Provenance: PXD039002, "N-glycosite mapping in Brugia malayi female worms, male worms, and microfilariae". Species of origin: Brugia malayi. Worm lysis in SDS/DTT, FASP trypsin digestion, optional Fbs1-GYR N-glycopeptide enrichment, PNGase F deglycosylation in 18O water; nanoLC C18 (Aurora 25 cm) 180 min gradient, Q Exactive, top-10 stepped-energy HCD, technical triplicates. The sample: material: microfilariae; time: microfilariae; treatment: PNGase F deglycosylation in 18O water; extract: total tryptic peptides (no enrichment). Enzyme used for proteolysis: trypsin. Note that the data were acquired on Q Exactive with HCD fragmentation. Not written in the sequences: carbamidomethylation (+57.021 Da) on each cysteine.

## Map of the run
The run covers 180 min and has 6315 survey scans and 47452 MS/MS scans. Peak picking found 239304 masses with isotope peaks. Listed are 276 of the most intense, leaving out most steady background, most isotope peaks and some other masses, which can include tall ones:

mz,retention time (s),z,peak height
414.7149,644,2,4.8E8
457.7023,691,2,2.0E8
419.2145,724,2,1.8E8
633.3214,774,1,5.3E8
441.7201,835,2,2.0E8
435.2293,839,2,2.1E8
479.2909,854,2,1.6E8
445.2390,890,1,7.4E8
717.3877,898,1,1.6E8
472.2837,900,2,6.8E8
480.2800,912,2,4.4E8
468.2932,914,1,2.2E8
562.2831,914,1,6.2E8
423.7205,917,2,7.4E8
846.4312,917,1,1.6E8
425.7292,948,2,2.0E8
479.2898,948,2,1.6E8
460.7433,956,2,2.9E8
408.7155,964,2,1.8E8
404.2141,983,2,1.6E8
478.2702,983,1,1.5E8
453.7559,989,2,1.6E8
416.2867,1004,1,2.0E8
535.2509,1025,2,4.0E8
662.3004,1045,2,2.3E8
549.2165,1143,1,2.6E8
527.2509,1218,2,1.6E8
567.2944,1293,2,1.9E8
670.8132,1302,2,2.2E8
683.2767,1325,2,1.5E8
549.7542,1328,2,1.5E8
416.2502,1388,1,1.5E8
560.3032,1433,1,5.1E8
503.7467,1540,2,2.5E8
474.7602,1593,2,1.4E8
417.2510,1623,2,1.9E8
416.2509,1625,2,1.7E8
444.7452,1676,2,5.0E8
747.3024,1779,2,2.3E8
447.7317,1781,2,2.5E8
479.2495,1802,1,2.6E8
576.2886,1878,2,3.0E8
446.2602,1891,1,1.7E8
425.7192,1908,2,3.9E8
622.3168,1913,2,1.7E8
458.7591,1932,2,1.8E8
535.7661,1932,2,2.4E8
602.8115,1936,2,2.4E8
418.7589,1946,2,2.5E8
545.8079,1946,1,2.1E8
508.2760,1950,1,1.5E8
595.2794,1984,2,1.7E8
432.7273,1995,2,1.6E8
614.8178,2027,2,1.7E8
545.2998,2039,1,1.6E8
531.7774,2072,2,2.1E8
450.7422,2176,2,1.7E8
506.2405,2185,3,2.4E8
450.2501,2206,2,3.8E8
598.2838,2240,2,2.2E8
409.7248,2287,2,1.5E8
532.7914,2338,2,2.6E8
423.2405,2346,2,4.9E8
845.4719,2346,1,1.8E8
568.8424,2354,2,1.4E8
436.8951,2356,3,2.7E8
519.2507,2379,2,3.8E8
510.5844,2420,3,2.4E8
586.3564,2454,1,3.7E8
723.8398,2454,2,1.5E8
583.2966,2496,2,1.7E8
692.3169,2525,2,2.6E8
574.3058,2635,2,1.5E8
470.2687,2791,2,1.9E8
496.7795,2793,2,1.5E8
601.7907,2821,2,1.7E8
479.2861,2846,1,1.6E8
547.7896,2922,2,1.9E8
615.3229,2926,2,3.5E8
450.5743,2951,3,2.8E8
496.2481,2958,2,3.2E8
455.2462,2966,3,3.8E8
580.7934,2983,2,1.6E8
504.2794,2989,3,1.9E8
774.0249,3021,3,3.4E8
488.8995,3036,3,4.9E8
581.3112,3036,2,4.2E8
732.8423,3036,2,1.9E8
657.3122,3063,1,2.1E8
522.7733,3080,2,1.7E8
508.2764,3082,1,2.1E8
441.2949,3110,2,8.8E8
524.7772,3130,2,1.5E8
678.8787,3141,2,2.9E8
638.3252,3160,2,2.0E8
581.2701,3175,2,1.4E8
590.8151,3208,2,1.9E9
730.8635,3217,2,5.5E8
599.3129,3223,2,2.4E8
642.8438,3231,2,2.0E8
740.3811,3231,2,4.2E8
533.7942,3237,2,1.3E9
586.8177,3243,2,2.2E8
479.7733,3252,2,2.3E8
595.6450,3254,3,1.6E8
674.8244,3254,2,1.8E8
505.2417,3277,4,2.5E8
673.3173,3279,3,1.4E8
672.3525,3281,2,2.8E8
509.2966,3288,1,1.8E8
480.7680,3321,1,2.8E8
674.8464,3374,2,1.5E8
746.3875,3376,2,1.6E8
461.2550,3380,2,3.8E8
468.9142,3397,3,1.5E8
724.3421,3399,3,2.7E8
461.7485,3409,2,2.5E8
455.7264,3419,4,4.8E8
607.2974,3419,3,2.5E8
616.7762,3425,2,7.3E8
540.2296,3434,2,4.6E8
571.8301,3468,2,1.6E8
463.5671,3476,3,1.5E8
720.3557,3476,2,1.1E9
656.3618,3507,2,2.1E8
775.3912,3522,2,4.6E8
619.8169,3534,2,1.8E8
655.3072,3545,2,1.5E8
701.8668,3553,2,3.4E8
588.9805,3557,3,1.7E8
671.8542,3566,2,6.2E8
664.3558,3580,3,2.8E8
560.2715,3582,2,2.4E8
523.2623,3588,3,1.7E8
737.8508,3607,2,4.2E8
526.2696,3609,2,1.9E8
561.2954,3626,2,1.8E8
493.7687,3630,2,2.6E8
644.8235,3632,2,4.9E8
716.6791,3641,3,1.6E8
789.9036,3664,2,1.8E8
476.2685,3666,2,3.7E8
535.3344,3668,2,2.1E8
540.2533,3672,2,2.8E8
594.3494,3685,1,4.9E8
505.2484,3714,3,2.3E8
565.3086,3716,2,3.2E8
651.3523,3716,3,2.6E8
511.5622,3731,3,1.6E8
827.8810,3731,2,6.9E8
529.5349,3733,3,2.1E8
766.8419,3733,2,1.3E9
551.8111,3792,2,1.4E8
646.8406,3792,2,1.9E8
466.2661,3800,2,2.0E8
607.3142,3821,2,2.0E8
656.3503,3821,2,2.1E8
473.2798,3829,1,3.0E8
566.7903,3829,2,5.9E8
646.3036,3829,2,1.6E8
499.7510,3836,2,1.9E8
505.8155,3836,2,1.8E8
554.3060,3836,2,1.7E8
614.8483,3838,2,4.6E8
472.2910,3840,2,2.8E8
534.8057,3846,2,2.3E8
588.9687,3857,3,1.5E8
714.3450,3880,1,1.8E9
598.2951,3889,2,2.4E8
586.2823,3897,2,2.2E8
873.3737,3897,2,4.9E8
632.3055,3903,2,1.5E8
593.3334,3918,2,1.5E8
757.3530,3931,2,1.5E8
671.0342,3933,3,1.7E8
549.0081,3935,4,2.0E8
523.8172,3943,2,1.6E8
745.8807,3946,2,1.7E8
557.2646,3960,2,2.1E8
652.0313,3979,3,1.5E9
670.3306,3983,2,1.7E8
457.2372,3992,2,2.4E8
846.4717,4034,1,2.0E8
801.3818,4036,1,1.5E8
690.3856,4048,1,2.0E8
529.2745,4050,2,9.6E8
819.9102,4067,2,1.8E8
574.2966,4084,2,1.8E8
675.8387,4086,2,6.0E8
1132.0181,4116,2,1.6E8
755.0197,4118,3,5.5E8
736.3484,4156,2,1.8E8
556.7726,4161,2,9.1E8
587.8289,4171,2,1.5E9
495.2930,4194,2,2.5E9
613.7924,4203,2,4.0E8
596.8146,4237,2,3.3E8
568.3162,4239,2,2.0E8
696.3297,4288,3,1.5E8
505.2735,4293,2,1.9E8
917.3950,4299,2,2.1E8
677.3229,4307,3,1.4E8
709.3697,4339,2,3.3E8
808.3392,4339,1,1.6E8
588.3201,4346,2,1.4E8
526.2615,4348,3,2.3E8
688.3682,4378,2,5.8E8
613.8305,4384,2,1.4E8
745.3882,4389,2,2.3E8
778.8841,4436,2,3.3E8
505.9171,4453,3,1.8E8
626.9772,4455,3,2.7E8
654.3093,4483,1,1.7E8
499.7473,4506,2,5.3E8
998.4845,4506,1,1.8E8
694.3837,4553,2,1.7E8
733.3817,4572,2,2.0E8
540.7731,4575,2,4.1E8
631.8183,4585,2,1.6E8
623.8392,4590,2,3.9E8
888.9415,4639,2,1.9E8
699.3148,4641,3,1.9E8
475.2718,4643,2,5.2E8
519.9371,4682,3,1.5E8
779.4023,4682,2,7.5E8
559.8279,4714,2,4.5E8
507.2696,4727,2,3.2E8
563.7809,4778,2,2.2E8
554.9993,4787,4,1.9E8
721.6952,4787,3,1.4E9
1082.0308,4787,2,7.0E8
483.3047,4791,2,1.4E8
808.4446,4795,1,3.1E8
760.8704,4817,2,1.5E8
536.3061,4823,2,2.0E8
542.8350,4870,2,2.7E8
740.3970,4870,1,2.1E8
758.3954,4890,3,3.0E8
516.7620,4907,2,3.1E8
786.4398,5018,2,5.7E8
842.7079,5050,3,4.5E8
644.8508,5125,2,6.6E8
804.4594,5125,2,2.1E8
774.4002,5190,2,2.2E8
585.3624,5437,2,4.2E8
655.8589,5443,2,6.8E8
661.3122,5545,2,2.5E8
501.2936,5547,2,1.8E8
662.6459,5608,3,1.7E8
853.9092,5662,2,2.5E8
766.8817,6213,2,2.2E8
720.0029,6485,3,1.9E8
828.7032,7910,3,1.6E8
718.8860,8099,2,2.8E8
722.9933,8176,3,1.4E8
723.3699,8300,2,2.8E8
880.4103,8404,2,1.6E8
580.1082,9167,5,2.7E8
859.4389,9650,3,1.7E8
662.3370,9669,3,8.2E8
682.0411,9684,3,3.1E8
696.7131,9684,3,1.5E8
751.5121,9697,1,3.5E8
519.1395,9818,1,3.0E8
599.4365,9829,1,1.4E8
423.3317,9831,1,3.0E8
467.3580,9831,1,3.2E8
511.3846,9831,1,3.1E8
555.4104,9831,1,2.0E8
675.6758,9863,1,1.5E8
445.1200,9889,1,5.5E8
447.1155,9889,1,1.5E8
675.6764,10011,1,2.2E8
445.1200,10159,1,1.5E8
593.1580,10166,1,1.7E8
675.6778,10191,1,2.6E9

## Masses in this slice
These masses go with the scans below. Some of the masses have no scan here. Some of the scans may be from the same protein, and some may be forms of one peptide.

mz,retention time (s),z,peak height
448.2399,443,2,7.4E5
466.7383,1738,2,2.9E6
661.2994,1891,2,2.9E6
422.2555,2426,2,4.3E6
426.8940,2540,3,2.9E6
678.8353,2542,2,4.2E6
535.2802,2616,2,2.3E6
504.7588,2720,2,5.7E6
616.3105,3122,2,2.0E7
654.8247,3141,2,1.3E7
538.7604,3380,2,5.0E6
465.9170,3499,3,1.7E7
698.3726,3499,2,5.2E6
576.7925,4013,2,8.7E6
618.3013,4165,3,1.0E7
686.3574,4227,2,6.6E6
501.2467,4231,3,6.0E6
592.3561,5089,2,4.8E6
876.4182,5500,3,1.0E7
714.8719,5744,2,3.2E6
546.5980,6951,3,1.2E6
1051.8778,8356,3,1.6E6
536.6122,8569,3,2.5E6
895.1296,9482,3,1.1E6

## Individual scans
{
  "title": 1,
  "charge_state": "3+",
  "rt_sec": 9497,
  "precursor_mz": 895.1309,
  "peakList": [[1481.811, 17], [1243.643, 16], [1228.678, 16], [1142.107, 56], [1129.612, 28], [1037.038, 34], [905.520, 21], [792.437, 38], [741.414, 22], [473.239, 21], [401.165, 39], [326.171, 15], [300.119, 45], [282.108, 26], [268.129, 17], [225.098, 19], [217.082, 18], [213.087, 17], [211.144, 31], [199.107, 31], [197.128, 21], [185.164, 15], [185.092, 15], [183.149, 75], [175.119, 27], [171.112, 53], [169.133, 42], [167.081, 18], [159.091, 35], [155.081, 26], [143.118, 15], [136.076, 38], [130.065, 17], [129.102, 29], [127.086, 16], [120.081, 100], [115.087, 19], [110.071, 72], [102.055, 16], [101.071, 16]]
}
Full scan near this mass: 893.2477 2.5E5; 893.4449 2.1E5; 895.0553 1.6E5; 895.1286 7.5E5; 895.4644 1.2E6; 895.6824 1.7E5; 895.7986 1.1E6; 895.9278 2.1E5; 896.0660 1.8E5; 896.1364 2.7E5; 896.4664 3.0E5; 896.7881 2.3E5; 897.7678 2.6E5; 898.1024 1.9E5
Likeliest peptide: TPSDPIFDSEIGPVVSHLYQVINR (confidence 90%)
From: Integrin alpha pat-2, putative (Bma-pat-2.1, A0A4E9F991)
Peak assignments: Imm-Q (101.07), Imm-E (102.06), Imm-H (110.07), Imm-F (120.08), GP-CO internal (127.09), Imm-Y (136.08), GP internal (155.08), PS-H2O internal (167.08), PV-CO internal (169.13), a2+ (171.11), y1+ (175.12), PI-CO internal (183.15), PS internal (185.09), PV internal (197.13), b2+ (199.11), PI internal (211.14), DP internal (213.09), SE internal (217.08), SH internal (225.10), b3-H2O+ (268.13), PSD-H2O internal (282.11), PSD internal (300.12), DPI internal (326.17), b4+ (401.17), DPIF internal (473.24), y13++ (741.41), y6+ (792.44), y7+ (905.52), y18++ (1037.04), y9+ (1129.61), y20++ (1142.11), y10+ (1228.68), y13+ (1481.81)

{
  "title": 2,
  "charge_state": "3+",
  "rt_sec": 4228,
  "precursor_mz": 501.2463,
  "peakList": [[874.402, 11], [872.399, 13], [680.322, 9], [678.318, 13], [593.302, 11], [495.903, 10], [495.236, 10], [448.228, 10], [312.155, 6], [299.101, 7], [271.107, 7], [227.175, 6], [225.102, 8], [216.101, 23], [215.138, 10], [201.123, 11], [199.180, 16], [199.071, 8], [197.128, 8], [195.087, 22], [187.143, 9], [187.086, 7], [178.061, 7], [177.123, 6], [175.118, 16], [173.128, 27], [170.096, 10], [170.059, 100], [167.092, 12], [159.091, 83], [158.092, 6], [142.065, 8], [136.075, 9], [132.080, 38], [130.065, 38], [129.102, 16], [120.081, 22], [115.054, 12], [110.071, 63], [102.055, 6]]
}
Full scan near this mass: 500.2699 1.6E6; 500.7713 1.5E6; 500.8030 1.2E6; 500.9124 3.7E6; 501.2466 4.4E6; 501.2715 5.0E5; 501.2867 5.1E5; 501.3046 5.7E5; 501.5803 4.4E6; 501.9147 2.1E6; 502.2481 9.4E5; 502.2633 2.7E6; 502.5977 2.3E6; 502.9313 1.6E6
Likeliest peptide: WESLLGHTEWSR with an M+1 precursor (confidence 90%)
From: Integrin alpha pat-2, putative (Bma-pat-2.1, A0A4E9F991)
Peak assignments: Imm-E (102.06), Imm-H (110.07), y1-NH3+ (158.09), Imm-W (159.09), y1+ (175.12), y3+ (448.23), p-NH3+++ (495.24), y10++ (593.30), y5+ (678.32), y7+ (872.40)

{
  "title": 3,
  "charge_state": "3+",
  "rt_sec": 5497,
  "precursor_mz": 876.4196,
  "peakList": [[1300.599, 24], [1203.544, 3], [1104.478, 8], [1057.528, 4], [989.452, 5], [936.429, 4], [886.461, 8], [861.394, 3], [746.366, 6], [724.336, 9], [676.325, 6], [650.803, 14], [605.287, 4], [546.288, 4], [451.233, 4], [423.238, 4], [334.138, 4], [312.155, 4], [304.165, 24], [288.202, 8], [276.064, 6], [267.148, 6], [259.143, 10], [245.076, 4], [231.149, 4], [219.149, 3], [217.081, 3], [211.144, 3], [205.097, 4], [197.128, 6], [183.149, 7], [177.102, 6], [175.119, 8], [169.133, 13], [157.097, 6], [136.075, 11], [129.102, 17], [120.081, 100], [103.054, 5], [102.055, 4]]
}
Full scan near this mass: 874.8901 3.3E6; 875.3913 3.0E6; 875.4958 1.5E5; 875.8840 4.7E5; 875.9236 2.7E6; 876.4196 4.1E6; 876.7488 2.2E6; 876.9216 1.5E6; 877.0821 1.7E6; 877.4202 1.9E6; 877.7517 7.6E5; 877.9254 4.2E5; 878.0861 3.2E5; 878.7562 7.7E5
Likeliest peptide: TGKDEEYIFVCDIGNPLAGNSEAK (confidence 60%)
From: Integrin alpha pat-2, putative (Bma-pat-2.1, A0A4E9F991), if the peptide is right
Peak assignments: Imm-E (102.06), Imm-F (120.08), y1-H2O+ (129.10), Imm-Y (136.08), y6+ (605.29), y7+ (676.33), y9+ (886.46), b8+ (936.43), y11+ (1057.53)
Likely co-fragmented peptide: GVFFPVDQDAEEELR (2+, m/z 875.92): b2+ (157.10), y1+ (175.12), y2+ (288.20), b3+ (304.17), b4+ (451.23), y4+ (546.29), y6+ (746.37), y7+ (861.39), y8+ (989.45), y9+ (1104.48), y10+ (1203.54), y11+ (1300.60)

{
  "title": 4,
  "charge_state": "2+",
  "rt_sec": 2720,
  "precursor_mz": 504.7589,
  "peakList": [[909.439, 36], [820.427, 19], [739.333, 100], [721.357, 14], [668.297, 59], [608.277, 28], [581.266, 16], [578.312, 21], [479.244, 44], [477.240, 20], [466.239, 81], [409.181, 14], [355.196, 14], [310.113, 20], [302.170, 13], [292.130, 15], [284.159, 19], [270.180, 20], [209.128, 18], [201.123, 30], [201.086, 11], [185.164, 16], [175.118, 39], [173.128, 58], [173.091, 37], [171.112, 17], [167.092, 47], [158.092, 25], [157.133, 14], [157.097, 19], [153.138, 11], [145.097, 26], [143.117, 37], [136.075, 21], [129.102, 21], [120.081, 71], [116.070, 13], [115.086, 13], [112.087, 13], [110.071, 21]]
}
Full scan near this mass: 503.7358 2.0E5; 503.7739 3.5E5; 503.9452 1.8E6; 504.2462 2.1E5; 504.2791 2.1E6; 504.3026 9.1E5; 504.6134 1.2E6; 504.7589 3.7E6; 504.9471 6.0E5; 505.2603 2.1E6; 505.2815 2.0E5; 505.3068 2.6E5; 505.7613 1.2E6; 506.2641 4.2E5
Likeliest peptide: VGIASDFGSR (confidence 99%)
From: Bm4089, isoform d (Bm4089, A0A4E9F495)
Peak assignments: Imm-R-NH3 (112.09), Imm-F (120.08), a2+ (129.10), GI-CO internal (143.12), b2+ (157.10), y1-NH3+ (158.09), GI internal (171.11), y1+ (175.12), b3+ (270.18), FGS internal (292.13), y4+ (466.24), y5+ (581.27), y6+ (668.30), y7+ (739.33), y9+ (909.44)

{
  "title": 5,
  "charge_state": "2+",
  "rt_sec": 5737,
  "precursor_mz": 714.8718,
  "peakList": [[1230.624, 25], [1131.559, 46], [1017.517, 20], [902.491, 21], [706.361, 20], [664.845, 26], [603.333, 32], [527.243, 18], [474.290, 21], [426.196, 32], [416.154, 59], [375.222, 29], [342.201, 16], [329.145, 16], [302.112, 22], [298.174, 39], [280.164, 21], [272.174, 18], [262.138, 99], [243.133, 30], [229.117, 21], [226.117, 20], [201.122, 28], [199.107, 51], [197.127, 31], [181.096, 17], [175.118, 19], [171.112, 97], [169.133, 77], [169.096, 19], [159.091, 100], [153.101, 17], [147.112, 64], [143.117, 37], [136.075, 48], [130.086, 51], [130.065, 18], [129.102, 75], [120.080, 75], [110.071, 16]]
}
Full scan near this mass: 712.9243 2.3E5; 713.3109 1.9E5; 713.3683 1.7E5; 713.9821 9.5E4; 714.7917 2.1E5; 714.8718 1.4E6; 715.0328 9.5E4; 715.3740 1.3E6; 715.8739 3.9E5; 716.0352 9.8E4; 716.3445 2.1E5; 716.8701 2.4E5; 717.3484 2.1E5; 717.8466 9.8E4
Likeliest peptide: TPVNDWIEVIDK (confidence 99%)
From: Bm5834, isoform c (Bm5834, A0A1P6C5V9)
Peak assignments: y1-H2O+ (129.10), y1-NH3+ (130.09), y1+ (147.11), Imm-W (159.09), PV-CO internal (169.13), a2+ (171.11), b2-H2O+ (181.10), PV internal (197.13), b2+ (199.11), EV-CO internal (201.12), EV internal (229.12), IE internal (243.13), y2+ (262.14), b3-H2O+ (280.16), b3+ (298.17), DW internal (302.11), VND internal (329.15), IEV internal (342.20), y3+ (375.22), NDW internal (416.15), PVND internal (426.20), y4+ (474.29), b5+ (527.24), y5+ (603.33), p-NH3++ (706.36), y7+ (902.49), y8+ (1017.52), y9+ (1131.56), y10+ (1230.62)

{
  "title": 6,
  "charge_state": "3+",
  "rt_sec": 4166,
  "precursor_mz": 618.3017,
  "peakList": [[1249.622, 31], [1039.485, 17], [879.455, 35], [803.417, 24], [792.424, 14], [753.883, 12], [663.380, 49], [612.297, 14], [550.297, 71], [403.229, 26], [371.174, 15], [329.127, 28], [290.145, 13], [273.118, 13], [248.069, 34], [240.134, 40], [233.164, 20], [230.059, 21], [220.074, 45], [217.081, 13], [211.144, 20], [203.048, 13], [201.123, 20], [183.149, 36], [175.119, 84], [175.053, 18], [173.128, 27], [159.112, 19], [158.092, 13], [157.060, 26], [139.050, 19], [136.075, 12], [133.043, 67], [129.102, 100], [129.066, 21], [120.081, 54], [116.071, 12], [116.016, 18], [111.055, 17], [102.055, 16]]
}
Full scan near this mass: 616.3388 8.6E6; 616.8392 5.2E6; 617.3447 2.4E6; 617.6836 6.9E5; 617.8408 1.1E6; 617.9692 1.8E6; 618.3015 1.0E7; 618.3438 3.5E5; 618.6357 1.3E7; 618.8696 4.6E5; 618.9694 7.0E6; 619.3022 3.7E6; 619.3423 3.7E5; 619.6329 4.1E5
Likeliest peptide: CSVEKPLCSEIFLDR (confidence 99%)
From: Integrin alpha pat-2, putative (Bma-pat-2.1, A0A4E9F991)
Peak assignments: Imm-E (102.06), Imm-F (120.08), a1+ (133.04), y1-NH3+ (158.09), y1+ (175.12), PL-CO internal (183.15), PL internal (211.14), SE internal (217.08), a2+ (220.07), b2-H2O+ (230.06), b2+ (248.07), y2-NH3+ (273.12), y2+ (290.15), b3-H2O+ (329.13), PLC internal (371.17), y3+ (403.23), y4+ (550.30), p-H2O+++ (612.30), y5+ (663.38), y12++ (753.88), y6+ (792.42), y13++ (803.42), y7+ (879.46), y8+ (1039.49), y10+ (1249.62)

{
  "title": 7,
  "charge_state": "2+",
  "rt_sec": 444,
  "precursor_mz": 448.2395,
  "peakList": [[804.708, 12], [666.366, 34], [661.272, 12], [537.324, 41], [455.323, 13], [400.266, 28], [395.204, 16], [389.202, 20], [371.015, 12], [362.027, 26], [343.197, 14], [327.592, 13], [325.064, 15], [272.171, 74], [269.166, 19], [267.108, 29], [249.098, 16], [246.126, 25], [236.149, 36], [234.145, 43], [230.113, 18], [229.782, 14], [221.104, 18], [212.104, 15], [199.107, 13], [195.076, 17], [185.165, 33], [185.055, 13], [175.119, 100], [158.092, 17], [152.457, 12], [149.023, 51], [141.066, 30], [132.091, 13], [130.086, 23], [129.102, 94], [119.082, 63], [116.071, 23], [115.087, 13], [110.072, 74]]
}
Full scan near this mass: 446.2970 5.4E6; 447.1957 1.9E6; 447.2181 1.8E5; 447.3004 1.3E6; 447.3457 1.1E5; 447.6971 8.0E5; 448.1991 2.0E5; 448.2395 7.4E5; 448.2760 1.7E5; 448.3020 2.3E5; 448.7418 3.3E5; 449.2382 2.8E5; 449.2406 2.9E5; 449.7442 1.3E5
Likeliest peptide: TQEHKPR (confidence 98%)
From: Integrin alpha pat-2, putative (Bma-pat-2.1, A0A4E9F991)
Peak assignments: Imm-H (110.07), y1-NH3+ (158.09), y1+ (175.12), b2-H2O+ (212.10), b2+ (230.11), y4++ (269.17), y2+ (272.17), y6-NH3++ (389.20), EHK internal (395.20), y3+ (400.27), y4+ (537.32), y5+ (666.37)

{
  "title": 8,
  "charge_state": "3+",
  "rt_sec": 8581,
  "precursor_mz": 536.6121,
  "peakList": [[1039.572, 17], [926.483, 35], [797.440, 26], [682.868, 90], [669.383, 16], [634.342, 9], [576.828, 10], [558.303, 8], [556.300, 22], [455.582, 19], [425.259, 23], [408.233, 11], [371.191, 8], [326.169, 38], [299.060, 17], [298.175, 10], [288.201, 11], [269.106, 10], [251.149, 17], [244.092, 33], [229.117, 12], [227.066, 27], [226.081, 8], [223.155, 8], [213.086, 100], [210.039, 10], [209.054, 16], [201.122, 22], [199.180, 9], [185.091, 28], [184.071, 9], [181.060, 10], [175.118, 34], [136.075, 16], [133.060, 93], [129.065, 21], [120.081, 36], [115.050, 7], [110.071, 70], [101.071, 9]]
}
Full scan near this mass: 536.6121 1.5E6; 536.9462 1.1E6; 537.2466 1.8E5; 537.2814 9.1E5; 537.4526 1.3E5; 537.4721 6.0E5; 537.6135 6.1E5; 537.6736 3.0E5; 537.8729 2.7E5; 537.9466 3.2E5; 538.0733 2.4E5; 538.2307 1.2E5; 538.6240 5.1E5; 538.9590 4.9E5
Likeliest peptide: DQPDIIEQIMHLR (confidence 99%)
From: Integrin alpha pat-2, putative (Bma-pat-2.1, A0A4E9F991)
Peak assignments: Imm-Q (101.07), Imm-H (110.07), y1+ (175.12), PD-CO internal (185.09), DI-CO internal (201.12), PD internal (213.09), HL-CO internal (223.16), b2-H2O+ (226.08), b2-NH3+ (227.07), DI internal (229.12), b2+ (244.09), HL internal (251.15), MH internal (269.11), y2+ (288.20), PDI internal (326.17), IEQ internal (371.19), y3-NH3+ (408.23), y3+ (425.26), y11+++ (455.58), y4+ (556.30), y9++ (576.83), y10++ (634.34), y5+ (669.38), y11++ (682.87), y6+ (797.44), y7+ (926.48), y8+ (1039.57)

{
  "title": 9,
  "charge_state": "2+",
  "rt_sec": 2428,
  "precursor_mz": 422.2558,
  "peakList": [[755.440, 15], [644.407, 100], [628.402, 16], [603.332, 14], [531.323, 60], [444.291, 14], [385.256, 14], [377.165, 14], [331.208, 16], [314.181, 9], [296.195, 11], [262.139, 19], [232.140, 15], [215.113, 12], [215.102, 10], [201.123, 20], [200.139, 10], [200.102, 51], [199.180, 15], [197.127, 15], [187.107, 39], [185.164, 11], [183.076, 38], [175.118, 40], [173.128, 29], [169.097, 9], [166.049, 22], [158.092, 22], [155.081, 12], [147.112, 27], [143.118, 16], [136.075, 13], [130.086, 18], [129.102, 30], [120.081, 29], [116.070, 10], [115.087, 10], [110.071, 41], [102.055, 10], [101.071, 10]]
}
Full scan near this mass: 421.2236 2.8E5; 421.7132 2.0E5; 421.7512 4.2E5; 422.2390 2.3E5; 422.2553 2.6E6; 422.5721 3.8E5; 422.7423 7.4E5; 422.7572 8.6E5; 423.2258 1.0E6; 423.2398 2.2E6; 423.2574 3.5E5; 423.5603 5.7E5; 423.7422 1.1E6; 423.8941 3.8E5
Likeliest peptide: AQLSLVGR (confidence 99%)
From: Integrin alpha pat-2, putative (Bma-pat-2.1, A0A4E9F991)
Peak assignments: Imm-Q (101.07), y1-NH3+ (158.09), LS-CO internal (173.13), y1+ (175.12), b2-NH3+ (183.08), b2+ (200.10), LS internal (201.12), y2-NH3+ (215.11), y2+ (232.14), y3-NH3+ (314.18), y3+ (331.21), y4+ (444.29), y5+ (531.32), y6+ (644.41), y7-NH3+ (755.44)

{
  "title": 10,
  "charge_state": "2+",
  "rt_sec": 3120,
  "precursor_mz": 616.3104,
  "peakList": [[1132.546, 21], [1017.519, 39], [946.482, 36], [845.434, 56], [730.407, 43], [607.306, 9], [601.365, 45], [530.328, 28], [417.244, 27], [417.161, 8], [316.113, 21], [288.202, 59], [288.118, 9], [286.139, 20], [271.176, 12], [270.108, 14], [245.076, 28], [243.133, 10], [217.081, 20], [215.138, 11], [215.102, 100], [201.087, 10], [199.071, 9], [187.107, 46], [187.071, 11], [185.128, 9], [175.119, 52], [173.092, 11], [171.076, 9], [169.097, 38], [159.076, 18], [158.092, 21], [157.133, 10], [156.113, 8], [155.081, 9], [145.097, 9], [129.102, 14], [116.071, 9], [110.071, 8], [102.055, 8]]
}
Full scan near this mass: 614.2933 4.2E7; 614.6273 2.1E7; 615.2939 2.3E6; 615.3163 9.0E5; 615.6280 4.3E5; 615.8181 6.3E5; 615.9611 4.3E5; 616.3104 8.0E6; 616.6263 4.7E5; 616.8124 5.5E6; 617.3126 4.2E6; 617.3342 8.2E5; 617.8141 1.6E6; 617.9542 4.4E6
Likeliest peptide: VDATDEAIEIR (confidence 99%)
From: Integrin alpha pat-2, putative (Bma-pat-2.1, A0A4E9F991)
Peak assignments: Imm-E (102.06), AT-CO internal (145.10), AT-H2O internal (155.08), AI-CO internal (157.13), y1-NH3+ (158.09), DA-CO internal (159.08), AT internal (173.09), y1+ (175.12), AI internal (185.13), DA internal (187.07), a2+ (187.11), TD-H2O internal (199.07), EA internal (201.09), b2+ (215.10), IE-CO internal (215.14), TD internal (217.08), IE internal (243.13), DE internal (245.08), DAT-H2O internal (270.11), y2-NH3+ (271.18), b3+ (286.14), DAT internal (288.12), y2+ (288.20), DEA internal (316.11), ATDE internal (417.16), y3+ (417.24), y4+ (530.33), y5+ (601.37), p-H2O++ (607.31), y6+ (730.41), y7+ (845.43), y8+ (946.48), y9+ (1017.52), y10+ (1132.55)

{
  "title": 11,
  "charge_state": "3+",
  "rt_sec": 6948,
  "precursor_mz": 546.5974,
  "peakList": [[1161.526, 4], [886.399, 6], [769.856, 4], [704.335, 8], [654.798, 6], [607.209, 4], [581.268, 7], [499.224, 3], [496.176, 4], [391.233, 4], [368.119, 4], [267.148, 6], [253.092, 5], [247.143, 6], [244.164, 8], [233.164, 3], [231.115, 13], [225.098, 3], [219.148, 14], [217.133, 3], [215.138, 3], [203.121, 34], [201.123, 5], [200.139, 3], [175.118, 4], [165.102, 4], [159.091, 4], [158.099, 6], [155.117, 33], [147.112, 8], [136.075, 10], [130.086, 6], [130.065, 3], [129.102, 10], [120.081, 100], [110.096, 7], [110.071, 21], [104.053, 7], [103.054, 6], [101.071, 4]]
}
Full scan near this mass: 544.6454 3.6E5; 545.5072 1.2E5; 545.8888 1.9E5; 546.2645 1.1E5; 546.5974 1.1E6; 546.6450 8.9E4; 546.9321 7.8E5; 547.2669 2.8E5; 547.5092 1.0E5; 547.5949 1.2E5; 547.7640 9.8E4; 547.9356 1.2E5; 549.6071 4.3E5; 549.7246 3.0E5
Likeliest peptide: VMVFFQGADHDFPK (confidence 99%)
From: Integrin alpha pat-2, putative (Bma-pat-2.1, A0A4E9F991)
Peak assignments: Imm-Q (101.07), Imm-M (104.05), Imm-H (110.07), Imm-F (120.08), y1-H2O+ (129.10), y1-NH3+ (130.09), y1+ (147.11), a2+ (203.12), VF-CO internal (219.15), DH-CO internal (225.10), b2+ (231.12), y2+ (244.16), VF internal (247.14), DH internal (253.09), DHD internal (368.12), y3+ (391.23), y9-NH3++ (499.22), y10++ (581.27), y11++ (654.80), y12++ (704.34), y13++ (769.86), y8+ (886.40), y10+ (1161.53)

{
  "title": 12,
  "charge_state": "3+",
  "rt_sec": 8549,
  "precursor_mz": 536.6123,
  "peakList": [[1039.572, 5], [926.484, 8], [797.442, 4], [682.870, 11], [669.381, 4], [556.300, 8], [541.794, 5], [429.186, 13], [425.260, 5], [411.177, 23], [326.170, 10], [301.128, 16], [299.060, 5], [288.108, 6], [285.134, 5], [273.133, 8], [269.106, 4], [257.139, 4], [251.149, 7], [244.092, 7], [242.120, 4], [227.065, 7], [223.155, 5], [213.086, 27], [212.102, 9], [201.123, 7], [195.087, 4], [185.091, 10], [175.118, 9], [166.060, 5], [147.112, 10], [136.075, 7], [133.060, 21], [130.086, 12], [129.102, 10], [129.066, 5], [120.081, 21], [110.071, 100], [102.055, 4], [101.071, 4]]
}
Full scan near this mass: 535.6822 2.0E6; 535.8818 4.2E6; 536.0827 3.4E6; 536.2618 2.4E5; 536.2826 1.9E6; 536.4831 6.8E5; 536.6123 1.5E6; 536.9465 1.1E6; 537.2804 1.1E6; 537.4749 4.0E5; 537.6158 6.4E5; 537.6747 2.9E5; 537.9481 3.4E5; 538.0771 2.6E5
Same precursor as scan 8. Shared peaks include that scan's y1+, y3+, y4+, y5+, y6+, y7+, y8+ and y11++.
Likeliest peptide: DQPDIIEQIMHLR (confidence 99%)
From: Integrin alpha pat-2, putative (Bma-pat-2.1, A0A4E9F991)
Peak assignments: Imm-Q (101.07), Imm-E (102.06), Imm-H (110.07), y1+ (175.12), b2-NH3+ (227.07), b2+ (244.09), PDI internal (326.17), y3+ (425.26), y4+ (556.30), y5+ (669.38), y11++ (682.87), y6+ (797.44), y7+ (926.48), y8+ (1039.57)

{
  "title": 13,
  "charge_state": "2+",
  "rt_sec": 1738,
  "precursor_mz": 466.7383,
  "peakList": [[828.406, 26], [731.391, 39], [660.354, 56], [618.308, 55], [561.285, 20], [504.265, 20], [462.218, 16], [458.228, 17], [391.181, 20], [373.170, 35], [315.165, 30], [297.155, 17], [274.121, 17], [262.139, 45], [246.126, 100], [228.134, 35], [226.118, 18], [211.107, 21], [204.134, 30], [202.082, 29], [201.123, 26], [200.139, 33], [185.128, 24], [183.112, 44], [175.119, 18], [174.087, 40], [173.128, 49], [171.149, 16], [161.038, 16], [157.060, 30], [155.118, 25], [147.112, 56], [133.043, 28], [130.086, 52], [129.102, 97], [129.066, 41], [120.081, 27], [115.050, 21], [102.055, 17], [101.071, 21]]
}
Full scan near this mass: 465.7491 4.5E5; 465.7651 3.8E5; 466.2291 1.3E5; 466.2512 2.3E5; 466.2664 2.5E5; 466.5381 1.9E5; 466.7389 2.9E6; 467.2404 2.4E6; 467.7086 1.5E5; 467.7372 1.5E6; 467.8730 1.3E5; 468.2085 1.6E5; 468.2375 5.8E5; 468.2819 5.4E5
Likeliest peptide: NSINLEDK (confidence 99%)
From: Integrin alpha pat-2, putative (Bma-pat-2.1, A0A4E9F991)
Peak assignments: Imm-E (102.06), y1-H2O+ (129.10), y1-NH3+ (130.09), y1+ (147.11), a2+ (174.09), b2+ (202.08), y2+ (262.14), b3-H2O+ (297.16), b3+ (315.17), y3-H2O+ (373.17), y3+ (391.18), p-NH3++ (458.23), y4+ (504.27), y5+ (618.31), y6+ (731.39)

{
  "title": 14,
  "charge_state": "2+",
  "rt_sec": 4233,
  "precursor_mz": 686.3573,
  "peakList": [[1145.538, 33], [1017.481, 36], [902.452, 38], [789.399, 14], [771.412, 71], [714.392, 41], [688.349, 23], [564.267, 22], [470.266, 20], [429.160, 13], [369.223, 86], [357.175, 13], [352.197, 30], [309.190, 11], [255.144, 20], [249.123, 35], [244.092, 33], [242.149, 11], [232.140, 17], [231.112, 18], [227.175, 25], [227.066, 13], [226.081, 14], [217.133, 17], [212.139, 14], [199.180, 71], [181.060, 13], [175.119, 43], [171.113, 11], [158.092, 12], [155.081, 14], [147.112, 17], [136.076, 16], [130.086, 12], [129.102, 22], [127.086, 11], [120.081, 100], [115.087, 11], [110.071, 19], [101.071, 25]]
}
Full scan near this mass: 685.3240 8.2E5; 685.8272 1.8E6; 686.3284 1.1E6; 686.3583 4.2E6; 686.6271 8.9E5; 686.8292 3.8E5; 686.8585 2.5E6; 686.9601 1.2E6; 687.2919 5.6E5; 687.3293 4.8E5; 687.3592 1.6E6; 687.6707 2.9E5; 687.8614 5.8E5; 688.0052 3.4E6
Likeliest peptide: IIQDMGPFTPPR (confidence 99%)
From: Acyl carrier protein (ayc1, A1BQ67)
Peak assignments: Imm-Q (101.07), Imm-F (120.08), GP-CO internal (127.09), GP internal (155.08), y1-NH3+ (158.09), y1+ (175.12), a2+ (199.18), b2+ (227.18), FT-H2O internal (231.11), IQ internal (242.15), QD internal (244.09), FT internal (249.12), y2-NH3+ (255.14), y3-NH3+ (352.20), IQD internal (357.18), y3+ (369.22), y10-H2O++ (564.27), y6+ (714.39), y7+ (771.41), y9+ (1017.48), y10+ (1145.54)

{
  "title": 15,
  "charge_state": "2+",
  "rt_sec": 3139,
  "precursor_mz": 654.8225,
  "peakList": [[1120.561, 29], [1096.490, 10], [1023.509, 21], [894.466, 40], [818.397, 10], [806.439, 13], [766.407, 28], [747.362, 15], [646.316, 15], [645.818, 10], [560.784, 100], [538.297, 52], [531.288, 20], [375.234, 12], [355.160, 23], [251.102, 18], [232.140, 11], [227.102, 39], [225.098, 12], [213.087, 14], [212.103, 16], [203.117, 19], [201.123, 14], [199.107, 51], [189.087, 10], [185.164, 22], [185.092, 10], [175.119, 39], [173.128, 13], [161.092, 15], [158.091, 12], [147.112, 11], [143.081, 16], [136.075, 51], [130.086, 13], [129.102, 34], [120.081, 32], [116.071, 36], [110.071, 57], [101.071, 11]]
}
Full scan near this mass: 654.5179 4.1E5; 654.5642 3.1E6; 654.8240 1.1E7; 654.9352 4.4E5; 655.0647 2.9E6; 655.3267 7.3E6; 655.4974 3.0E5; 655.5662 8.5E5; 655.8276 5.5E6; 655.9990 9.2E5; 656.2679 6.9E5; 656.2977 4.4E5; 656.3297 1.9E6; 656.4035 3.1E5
Likeliest peptide: STPEQLDYSIR (confidence 95%)
From: Integrin alpha pat-2, putative (Bma-pat-2.1, A0A4E9F991)
Peak assignments: Imm-Q (101.07), Imm-Y (136.08), y1-NH3+ (158.09), a2+ (161.09), SI-CO internal (173.13), y1+ (175.12), b2+ (189.09), TP internal (199.11), SI internal (201.12), PE internal (227.10), YS internal (251.10), PEQ internal (355.16), y3+ (375.23), y4+ (538.30), y9++ (560.78), p-H2O++ (645.82), p-NH3++ (646.32), y6+ (766.41), y7+ (894.47), y8+ (1023.51), y9+ (1120.56)

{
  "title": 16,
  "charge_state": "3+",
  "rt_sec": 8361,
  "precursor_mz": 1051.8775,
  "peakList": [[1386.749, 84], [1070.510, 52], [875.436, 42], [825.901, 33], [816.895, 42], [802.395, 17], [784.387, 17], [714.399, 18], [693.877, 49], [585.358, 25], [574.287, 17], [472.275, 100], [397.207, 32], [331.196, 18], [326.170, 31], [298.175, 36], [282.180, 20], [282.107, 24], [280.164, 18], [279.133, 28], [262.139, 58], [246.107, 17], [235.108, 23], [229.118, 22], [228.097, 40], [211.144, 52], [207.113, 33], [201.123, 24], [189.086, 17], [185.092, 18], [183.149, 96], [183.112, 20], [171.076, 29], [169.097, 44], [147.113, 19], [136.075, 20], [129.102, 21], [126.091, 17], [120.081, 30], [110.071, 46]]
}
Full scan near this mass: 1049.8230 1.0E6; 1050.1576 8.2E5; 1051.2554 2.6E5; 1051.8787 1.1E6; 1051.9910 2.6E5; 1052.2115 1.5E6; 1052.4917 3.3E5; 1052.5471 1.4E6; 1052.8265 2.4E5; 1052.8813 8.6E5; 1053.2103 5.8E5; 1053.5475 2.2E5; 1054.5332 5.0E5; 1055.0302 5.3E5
Likeliest peptide: TSGLSTSGHLEPALDTTVPLSFEVELPIDK (confidence 90%)
From: Integrin alpha pat-2, putative (Bma-pat-2.1, A0A4E9F991)
Peak assignments: Imm-H (110.07), Imm-F (120.08), y1-H2O+ (129.10), y1+ (147.11), PA internal (169.10), b2-H2O+ (171.08), LS-H2O internal (183.11), PL-CO internal (183.15), b2+ (189.09), LS internal (201.12), SF-CO internal (207.11), PL internal (211.14), b3-H2O+ (228.10), LD internal (229.12), SF internal (235.11), b3+ (246.11), y2+ (262.14), TVP-H2O internal (280.16), PAL internal (282.18), TVP internal (298.18), PID internal (326.17), PALD internal (397.21), y4+ (472.28), PLSFE internal (574.29), y5+ (585.36), y12++ (693.88), y6+ (714.40), b16++ (784.39), b17-H2O++ (825.90), b18-H2O++ (875.44), b11+ (1070.51), y12+ (1386.75)

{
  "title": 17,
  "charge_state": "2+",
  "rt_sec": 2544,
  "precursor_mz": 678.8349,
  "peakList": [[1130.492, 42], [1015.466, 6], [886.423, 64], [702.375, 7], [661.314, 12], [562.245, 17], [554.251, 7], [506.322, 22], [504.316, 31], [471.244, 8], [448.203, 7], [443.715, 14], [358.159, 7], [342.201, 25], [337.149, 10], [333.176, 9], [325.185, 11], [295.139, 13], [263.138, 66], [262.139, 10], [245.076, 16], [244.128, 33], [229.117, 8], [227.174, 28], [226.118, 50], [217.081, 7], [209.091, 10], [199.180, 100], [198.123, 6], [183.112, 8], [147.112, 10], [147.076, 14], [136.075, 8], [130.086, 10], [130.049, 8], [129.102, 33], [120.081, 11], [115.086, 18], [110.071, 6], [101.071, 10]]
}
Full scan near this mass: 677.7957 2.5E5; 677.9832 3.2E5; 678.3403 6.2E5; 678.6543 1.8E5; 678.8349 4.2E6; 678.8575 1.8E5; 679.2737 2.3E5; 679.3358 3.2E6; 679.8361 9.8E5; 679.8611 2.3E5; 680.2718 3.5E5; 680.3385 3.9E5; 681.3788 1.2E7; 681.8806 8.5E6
Likeliest peptide: LIDEPQVNDADK (confidence 99%)
From: Integrin alpha pat-2, putative (Bma-pat-2.1, A0A4E9F991)
Peak assignments: Imm-Q (101.07), y1-H2O+ (129.10), y1-NH3+ (130.09), y1+ (147.11), PQ-CO internal (198.12), a2+ (199.18), DE-CO internal (217.08), PQ internal (226.12), b2+ (227.17), ID internal (229.12), y2-H2O+ (244.13), DE internal (245.08), y2+ (262.14), PQV internal (325.19), y3+ (333.18), b3+ (342.20), IDE internal (358.16), y8++ (443.72), y4+ (448.20), b4+ (471.24), y5+ (562.25), y6+ (661.31), y8+ (886.42), y9+ (1015.47), y10+ (1130.49)

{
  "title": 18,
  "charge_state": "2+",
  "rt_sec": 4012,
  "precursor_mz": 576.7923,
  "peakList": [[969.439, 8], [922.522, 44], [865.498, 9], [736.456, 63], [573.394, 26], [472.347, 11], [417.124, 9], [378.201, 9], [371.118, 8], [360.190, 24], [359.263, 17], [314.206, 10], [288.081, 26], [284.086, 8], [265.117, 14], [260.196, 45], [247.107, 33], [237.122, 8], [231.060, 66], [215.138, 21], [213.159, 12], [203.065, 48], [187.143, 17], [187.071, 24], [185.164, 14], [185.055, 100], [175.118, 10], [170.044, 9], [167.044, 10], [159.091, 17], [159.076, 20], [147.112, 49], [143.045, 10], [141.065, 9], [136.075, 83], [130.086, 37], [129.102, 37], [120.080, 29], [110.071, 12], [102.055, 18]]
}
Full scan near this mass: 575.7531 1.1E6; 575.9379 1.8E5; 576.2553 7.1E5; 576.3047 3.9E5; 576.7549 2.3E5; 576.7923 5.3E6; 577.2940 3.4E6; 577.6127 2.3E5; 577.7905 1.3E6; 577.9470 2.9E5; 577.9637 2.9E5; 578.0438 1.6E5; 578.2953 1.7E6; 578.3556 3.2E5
Likeliest peptide: DDGEYTLVLK (confidence 99%)
From: Bm4089, isoform d (Bm4089, A0A4E9F495)
Peak assignments: Imm-E (102.06), y1-H2O+ (129.10), y1-NH3+ (130.09), Imm-Y (136.08), y1+ (147.11), GE-CO internal (159.08), LV-CO internal (185.16), GE internal (187.07), TL-CO internal (187.14), a2+ (203.07), LV internal (213.16), TL internal (215.14), b2+ (231.06), YT-CO internal (237.12), YT-H2O internal (247.11), y2+ (260.20), YT internal (265.12), b3+ (288.08), TLV internal (314.21), y3+ (359.26), YTL-H2O internal (360.19), YTL internal (378.20), b4+ (417.12), y4+ (472.35), y5+ (573.39), y6+ (736.46), y7+ (865.50), y8+ (922.52)

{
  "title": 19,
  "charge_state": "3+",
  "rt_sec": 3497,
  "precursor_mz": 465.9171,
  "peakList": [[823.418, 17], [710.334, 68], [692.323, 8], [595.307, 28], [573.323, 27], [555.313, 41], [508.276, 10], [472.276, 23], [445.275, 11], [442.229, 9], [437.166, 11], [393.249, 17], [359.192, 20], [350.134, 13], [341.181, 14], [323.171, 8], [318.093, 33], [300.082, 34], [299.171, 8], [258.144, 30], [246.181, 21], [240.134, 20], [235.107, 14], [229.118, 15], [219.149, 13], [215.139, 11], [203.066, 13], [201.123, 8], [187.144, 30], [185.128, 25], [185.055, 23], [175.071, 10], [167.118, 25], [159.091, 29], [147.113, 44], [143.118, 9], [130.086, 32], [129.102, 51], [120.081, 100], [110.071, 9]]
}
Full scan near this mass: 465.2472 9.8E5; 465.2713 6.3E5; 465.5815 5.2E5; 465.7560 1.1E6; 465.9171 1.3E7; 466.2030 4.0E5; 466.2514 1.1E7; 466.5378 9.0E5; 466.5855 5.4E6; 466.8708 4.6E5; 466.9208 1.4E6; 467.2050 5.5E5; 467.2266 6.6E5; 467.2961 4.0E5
Likeliest peptide: KETLTLDSDFVK (confidence 99%)
From: Acyl carrier protein (ayc1, A1BQ67)
Peak assignments: Imm-F (120.08), y1-H2O+ (129.10), y1-NH3+ (130.09), y1+ (147.11), DS-CO internal (175.07), DS-H2O internal (185.06), TL-CO internal (187.14), LD-CO internal (201.12), DS internal (203.07), TL internal (215.14), LD internal (229.12), b2-H2O+ (240.13), y2+ (246.18), b2+ (258.14), DSD-H2O internal (300.08), DSD internal (318.09), b3-H2O+ (341.18), SDF internal (350.13), b3+ (359.19), y3+ (393.25), b4+ (472.28), y4+ (508.28), b5-H2O+ (555.31), b5+ (573.32), y5+ (595.31), y6-H2O+ (692.32), y6+ (710.33), y7+ (823.42)

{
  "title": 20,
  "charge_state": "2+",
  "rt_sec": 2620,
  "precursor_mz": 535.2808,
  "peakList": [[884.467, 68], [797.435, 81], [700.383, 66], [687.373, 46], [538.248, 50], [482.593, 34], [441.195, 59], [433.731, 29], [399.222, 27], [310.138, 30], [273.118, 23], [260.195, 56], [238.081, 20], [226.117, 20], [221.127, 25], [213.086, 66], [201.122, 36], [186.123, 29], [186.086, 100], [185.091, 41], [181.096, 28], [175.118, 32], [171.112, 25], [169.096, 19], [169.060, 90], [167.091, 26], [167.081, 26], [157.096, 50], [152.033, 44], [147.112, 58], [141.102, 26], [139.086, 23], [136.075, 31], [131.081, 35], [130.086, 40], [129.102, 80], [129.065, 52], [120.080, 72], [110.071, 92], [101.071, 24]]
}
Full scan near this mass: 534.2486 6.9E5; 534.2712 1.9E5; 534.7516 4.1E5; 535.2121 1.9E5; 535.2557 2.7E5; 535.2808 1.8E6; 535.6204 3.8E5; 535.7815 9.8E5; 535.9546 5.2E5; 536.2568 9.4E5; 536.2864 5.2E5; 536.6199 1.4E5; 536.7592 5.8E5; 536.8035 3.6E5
Likeliest peptide: GQSPPDIDLK (confidence 99%)
From: Integrin alpha pat-2, putative (Bma-pat-2.1, A0A4E9F991)
Peak assignments: Imm-Q (101.07), y1-H2O+ (129.10), y1-NH3+ (130.09), y1+ (147.11), b2-NH3+ (169.06), b2+ (186.09), y2+ (260.20), b3+ (273.12), PPD internal (310.14), y7++ (399.22), y8-H2O++ (433.73), PDID internal (441.20), PPDID internal (538.25), y6+ (700.38), y7+ (797.44), y8+ (884.47)

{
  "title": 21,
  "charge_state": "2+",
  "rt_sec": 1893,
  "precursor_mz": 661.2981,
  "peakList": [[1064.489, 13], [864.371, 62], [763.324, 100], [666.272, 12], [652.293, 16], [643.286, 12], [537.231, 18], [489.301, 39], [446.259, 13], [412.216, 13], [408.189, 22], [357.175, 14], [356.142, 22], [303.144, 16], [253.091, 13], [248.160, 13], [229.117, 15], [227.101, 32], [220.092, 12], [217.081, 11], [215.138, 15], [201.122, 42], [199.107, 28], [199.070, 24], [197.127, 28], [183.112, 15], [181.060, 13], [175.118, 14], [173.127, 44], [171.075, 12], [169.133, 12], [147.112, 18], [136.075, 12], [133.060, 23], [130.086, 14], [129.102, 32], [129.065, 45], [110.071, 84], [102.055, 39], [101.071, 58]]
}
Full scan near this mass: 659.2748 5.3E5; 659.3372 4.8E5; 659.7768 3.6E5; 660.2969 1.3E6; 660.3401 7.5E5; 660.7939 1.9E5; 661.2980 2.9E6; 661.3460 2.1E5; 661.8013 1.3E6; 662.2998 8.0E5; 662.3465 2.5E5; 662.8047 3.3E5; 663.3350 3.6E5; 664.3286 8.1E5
Likeliest peptide: GAESLTPEECTK (confidence 99%)
From: BMA-UBXN-2 (Bma-ubxn-2, A0A4E9EWT2)
Peak assignments: a2+ (101.07), Imm-E (102.06), b2+ (129.07), y1-H2O+ (129.10), y1-NH3+ (130.09), y1+ (147.11), y2+ (248.16), PEE internal (356.14), y3+ (408.19), y4+ (537.23), p-H2O++ (652.29), y5+ (666.27), y6+ (763.32), y7+ (864.37), y9+ (1064.49)

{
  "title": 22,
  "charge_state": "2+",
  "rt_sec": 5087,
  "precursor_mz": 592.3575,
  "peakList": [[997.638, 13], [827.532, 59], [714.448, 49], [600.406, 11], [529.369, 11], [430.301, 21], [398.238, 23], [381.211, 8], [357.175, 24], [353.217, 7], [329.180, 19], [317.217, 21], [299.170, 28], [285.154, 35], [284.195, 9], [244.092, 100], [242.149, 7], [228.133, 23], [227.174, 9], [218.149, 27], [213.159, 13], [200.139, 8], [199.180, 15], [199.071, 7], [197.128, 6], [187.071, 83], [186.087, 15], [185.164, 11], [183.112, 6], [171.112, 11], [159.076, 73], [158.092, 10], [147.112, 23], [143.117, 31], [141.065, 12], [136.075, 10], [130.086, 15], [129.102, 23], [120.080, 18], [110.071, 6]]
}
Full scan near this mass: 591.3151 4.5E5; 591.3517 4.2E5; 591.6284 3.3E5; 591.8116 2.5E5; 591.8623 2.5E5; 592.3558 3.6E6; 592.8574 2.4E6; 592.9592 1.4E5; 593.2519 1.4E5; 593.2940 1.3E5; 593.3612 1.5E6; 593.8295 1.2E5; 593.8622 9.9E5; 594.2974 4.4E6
Likeliest peptide: DAGLLNAVIVAK (confidence 99%)
From: BMA-UBXN-2 (Bma-ubxn-2, A0A4E9EWT2)
Peak assignments: y1-H2O+ (129.10), y1-NH3+ (130.09), GL-CO internal (143.12), y1+ (147.11), NA-CO internal (158.09), a2+ (159.08), GL internal (171.11), VI-CO internal (185.16), NA internal (186.09), b2+ (187.07), LL-CO internal (199.18), y2-H2O+ (200.14), VI internal (213.16), y2+ (218.15), LL internal (227.17), LN internal (228.13), AGL internal (242.15), b3+ (244.09), GLL internal (284.20), NAV internal (285.15), LNA internal (299.17), y3+ (317.22), a4+ (329.18), b4+ (357.18), GLLN internal (398.24), y4+ (430.30), y5+ (529.37), y6+ (600.41), y7+ (714.45), y8+ (827.53), y10+ (997.64)

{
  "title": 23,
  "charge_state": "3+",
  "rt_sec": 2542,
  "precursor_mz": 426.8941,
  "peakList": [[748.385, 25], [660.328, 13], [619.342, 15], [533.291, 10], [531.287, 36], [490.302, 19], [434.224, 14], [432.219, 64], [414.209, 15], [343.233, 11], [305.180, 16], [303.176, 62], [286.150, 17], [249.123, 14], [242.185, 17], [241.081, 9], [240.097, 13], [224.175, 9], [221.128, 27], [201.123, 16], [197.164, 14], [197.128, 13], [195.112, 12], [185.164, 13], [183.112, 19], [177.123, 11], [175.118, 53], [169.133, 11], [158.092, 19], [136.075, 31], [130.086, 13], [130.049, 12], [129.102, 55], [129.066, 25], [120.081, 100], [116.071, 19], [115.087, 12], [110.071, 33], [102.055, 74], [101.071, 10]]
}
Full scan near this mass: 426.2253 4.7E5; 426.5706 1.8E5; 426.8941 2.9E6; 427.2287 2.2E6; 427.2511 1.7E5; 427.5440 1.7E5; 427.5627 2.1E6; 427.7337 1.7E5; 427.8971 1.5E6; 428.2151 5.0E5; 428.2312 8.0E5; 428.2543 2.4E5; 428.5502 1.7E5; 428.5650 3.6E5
Likeliest peptide: KLTFEEVEQR (confidence 99%)
From: Acyl carrier protein (ayc1, A1BQ67)
Peak assignments: Imm-Q (101.07), Imm-E (102.06), Imm-F (120.08), y1-NH3+ (158.09), y1+ (175.12), TF-CO internal (221.13), b2-H2O+ (224.18), b2+ (242.19), TF internal (249.12), y2-NH3+ (286.15), y2+ (303.18), b3+ (343.23), y3-H2O+ (414.21), y3+ (432.22), b4+ (490.30), y4+ (531.29), b5+ (619.34), y5+ (660.33), b6+ (748.39)

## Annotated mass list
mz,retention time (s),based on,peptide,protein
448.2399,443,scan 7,TQEHKPR,Bma-pat-2.1
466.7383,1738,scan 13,NSINLEDK,Bma-pat-2.1
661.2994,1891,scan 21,GAESLTPEECTK,Bma-ubxn-2
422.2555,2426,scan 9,AQLSLVGR,Bma-pat-2.1
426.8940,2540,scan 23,KLTFEEVEQR,ayc1
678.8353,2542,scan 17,LIDEPQVNDADK,Bma-pat-2.1
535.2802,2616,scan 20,GQSPPDIDLK,Bma-pat-2.1
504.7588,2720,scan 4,VGIASDFGSR,"Bm4089, isoform d (A0A4E9F495)"
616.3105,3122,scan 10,VDATDEAIEIR,Bma-pat-2.1
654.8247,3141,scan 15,STPEQLDYSIR,Bma-pat-2.1
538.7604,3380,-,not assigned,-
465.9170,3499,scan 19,KETLTLDSDFVK,ayc1
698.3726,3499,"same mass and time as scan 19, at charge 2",KETLTLDSDFVK,ayc1
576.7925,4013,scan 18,DDGEYTLVLK,"Bm4089, isoform d (A0A4E9F495)"
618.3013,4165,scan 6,CSVEKPLCSEIFLDR,Bma-pat-2.1
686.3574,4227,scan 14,IIQDMGPFTPPR,ayc1
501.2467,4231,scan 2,WESLLGHTEWSR with an M+1 precursor,Bma-pat-2.1
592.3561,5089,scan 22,DAGLLNAVIVAK,Bma-ubxn-2
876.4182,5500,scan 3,TGKDEEYIFVCDIGNPLAGNSEAK (uncertain),"Bma-pat-2.1, if the peptide is right"
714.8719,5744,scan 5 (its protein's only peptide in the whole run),TPVNDWIEVIDK,"Bm5834, isoform c (A0A1P6C5V9) (rests on one peptide)"
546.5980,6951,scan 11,VMVFFQGADHDFPK,Bma-pat-2.1
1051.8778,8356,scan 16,TSGLSTSGHLEPALDTTVPLSFEVELPIDK,Bma-pat-2.1
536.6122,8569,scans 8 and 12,DQPDIIEQIMHLR,Bma-pat-2.1
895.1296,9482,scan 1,TPSDPIFDSEIGPVVSHLYQVINR,Bma-pat-2.1

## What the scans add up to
- Scans 1, 2, 6, 7, 8, 9, 10, 11, 12, 13, 15, 16, 17 and 20: 13 peptides of Integrin alpha pat-2, putative (Bma-pat-2.1, A0A4E9F991). These scans cover residues 42-56, 292-298, 304-329, 441-448, 472-481, 519-531, 567-596, 709-719, 748-766, 769-792 and 819-830 of its 965 residues. Scan 3 may belong here too.
- Scans 4 and 18: 2 peptides of Bm4089, isoform d (Bm4089, A0A4E9F495). These scans cover residues 56-65 and 98-107 of its 295 residues.
- Scans 14, 19 and 23: 3 peptides of Acyl carrier protein (ayc1, A1BQ67). These scans cover residues 53-74 and 90-101 of its 151 residues.
- Scans 21 and 22: 2 peptides of BMA-UBXN-2 (Bma-ubxn-2, A0A4E9EWT2). These scans cover residues 68-79 and 313-324 of its 326 residues.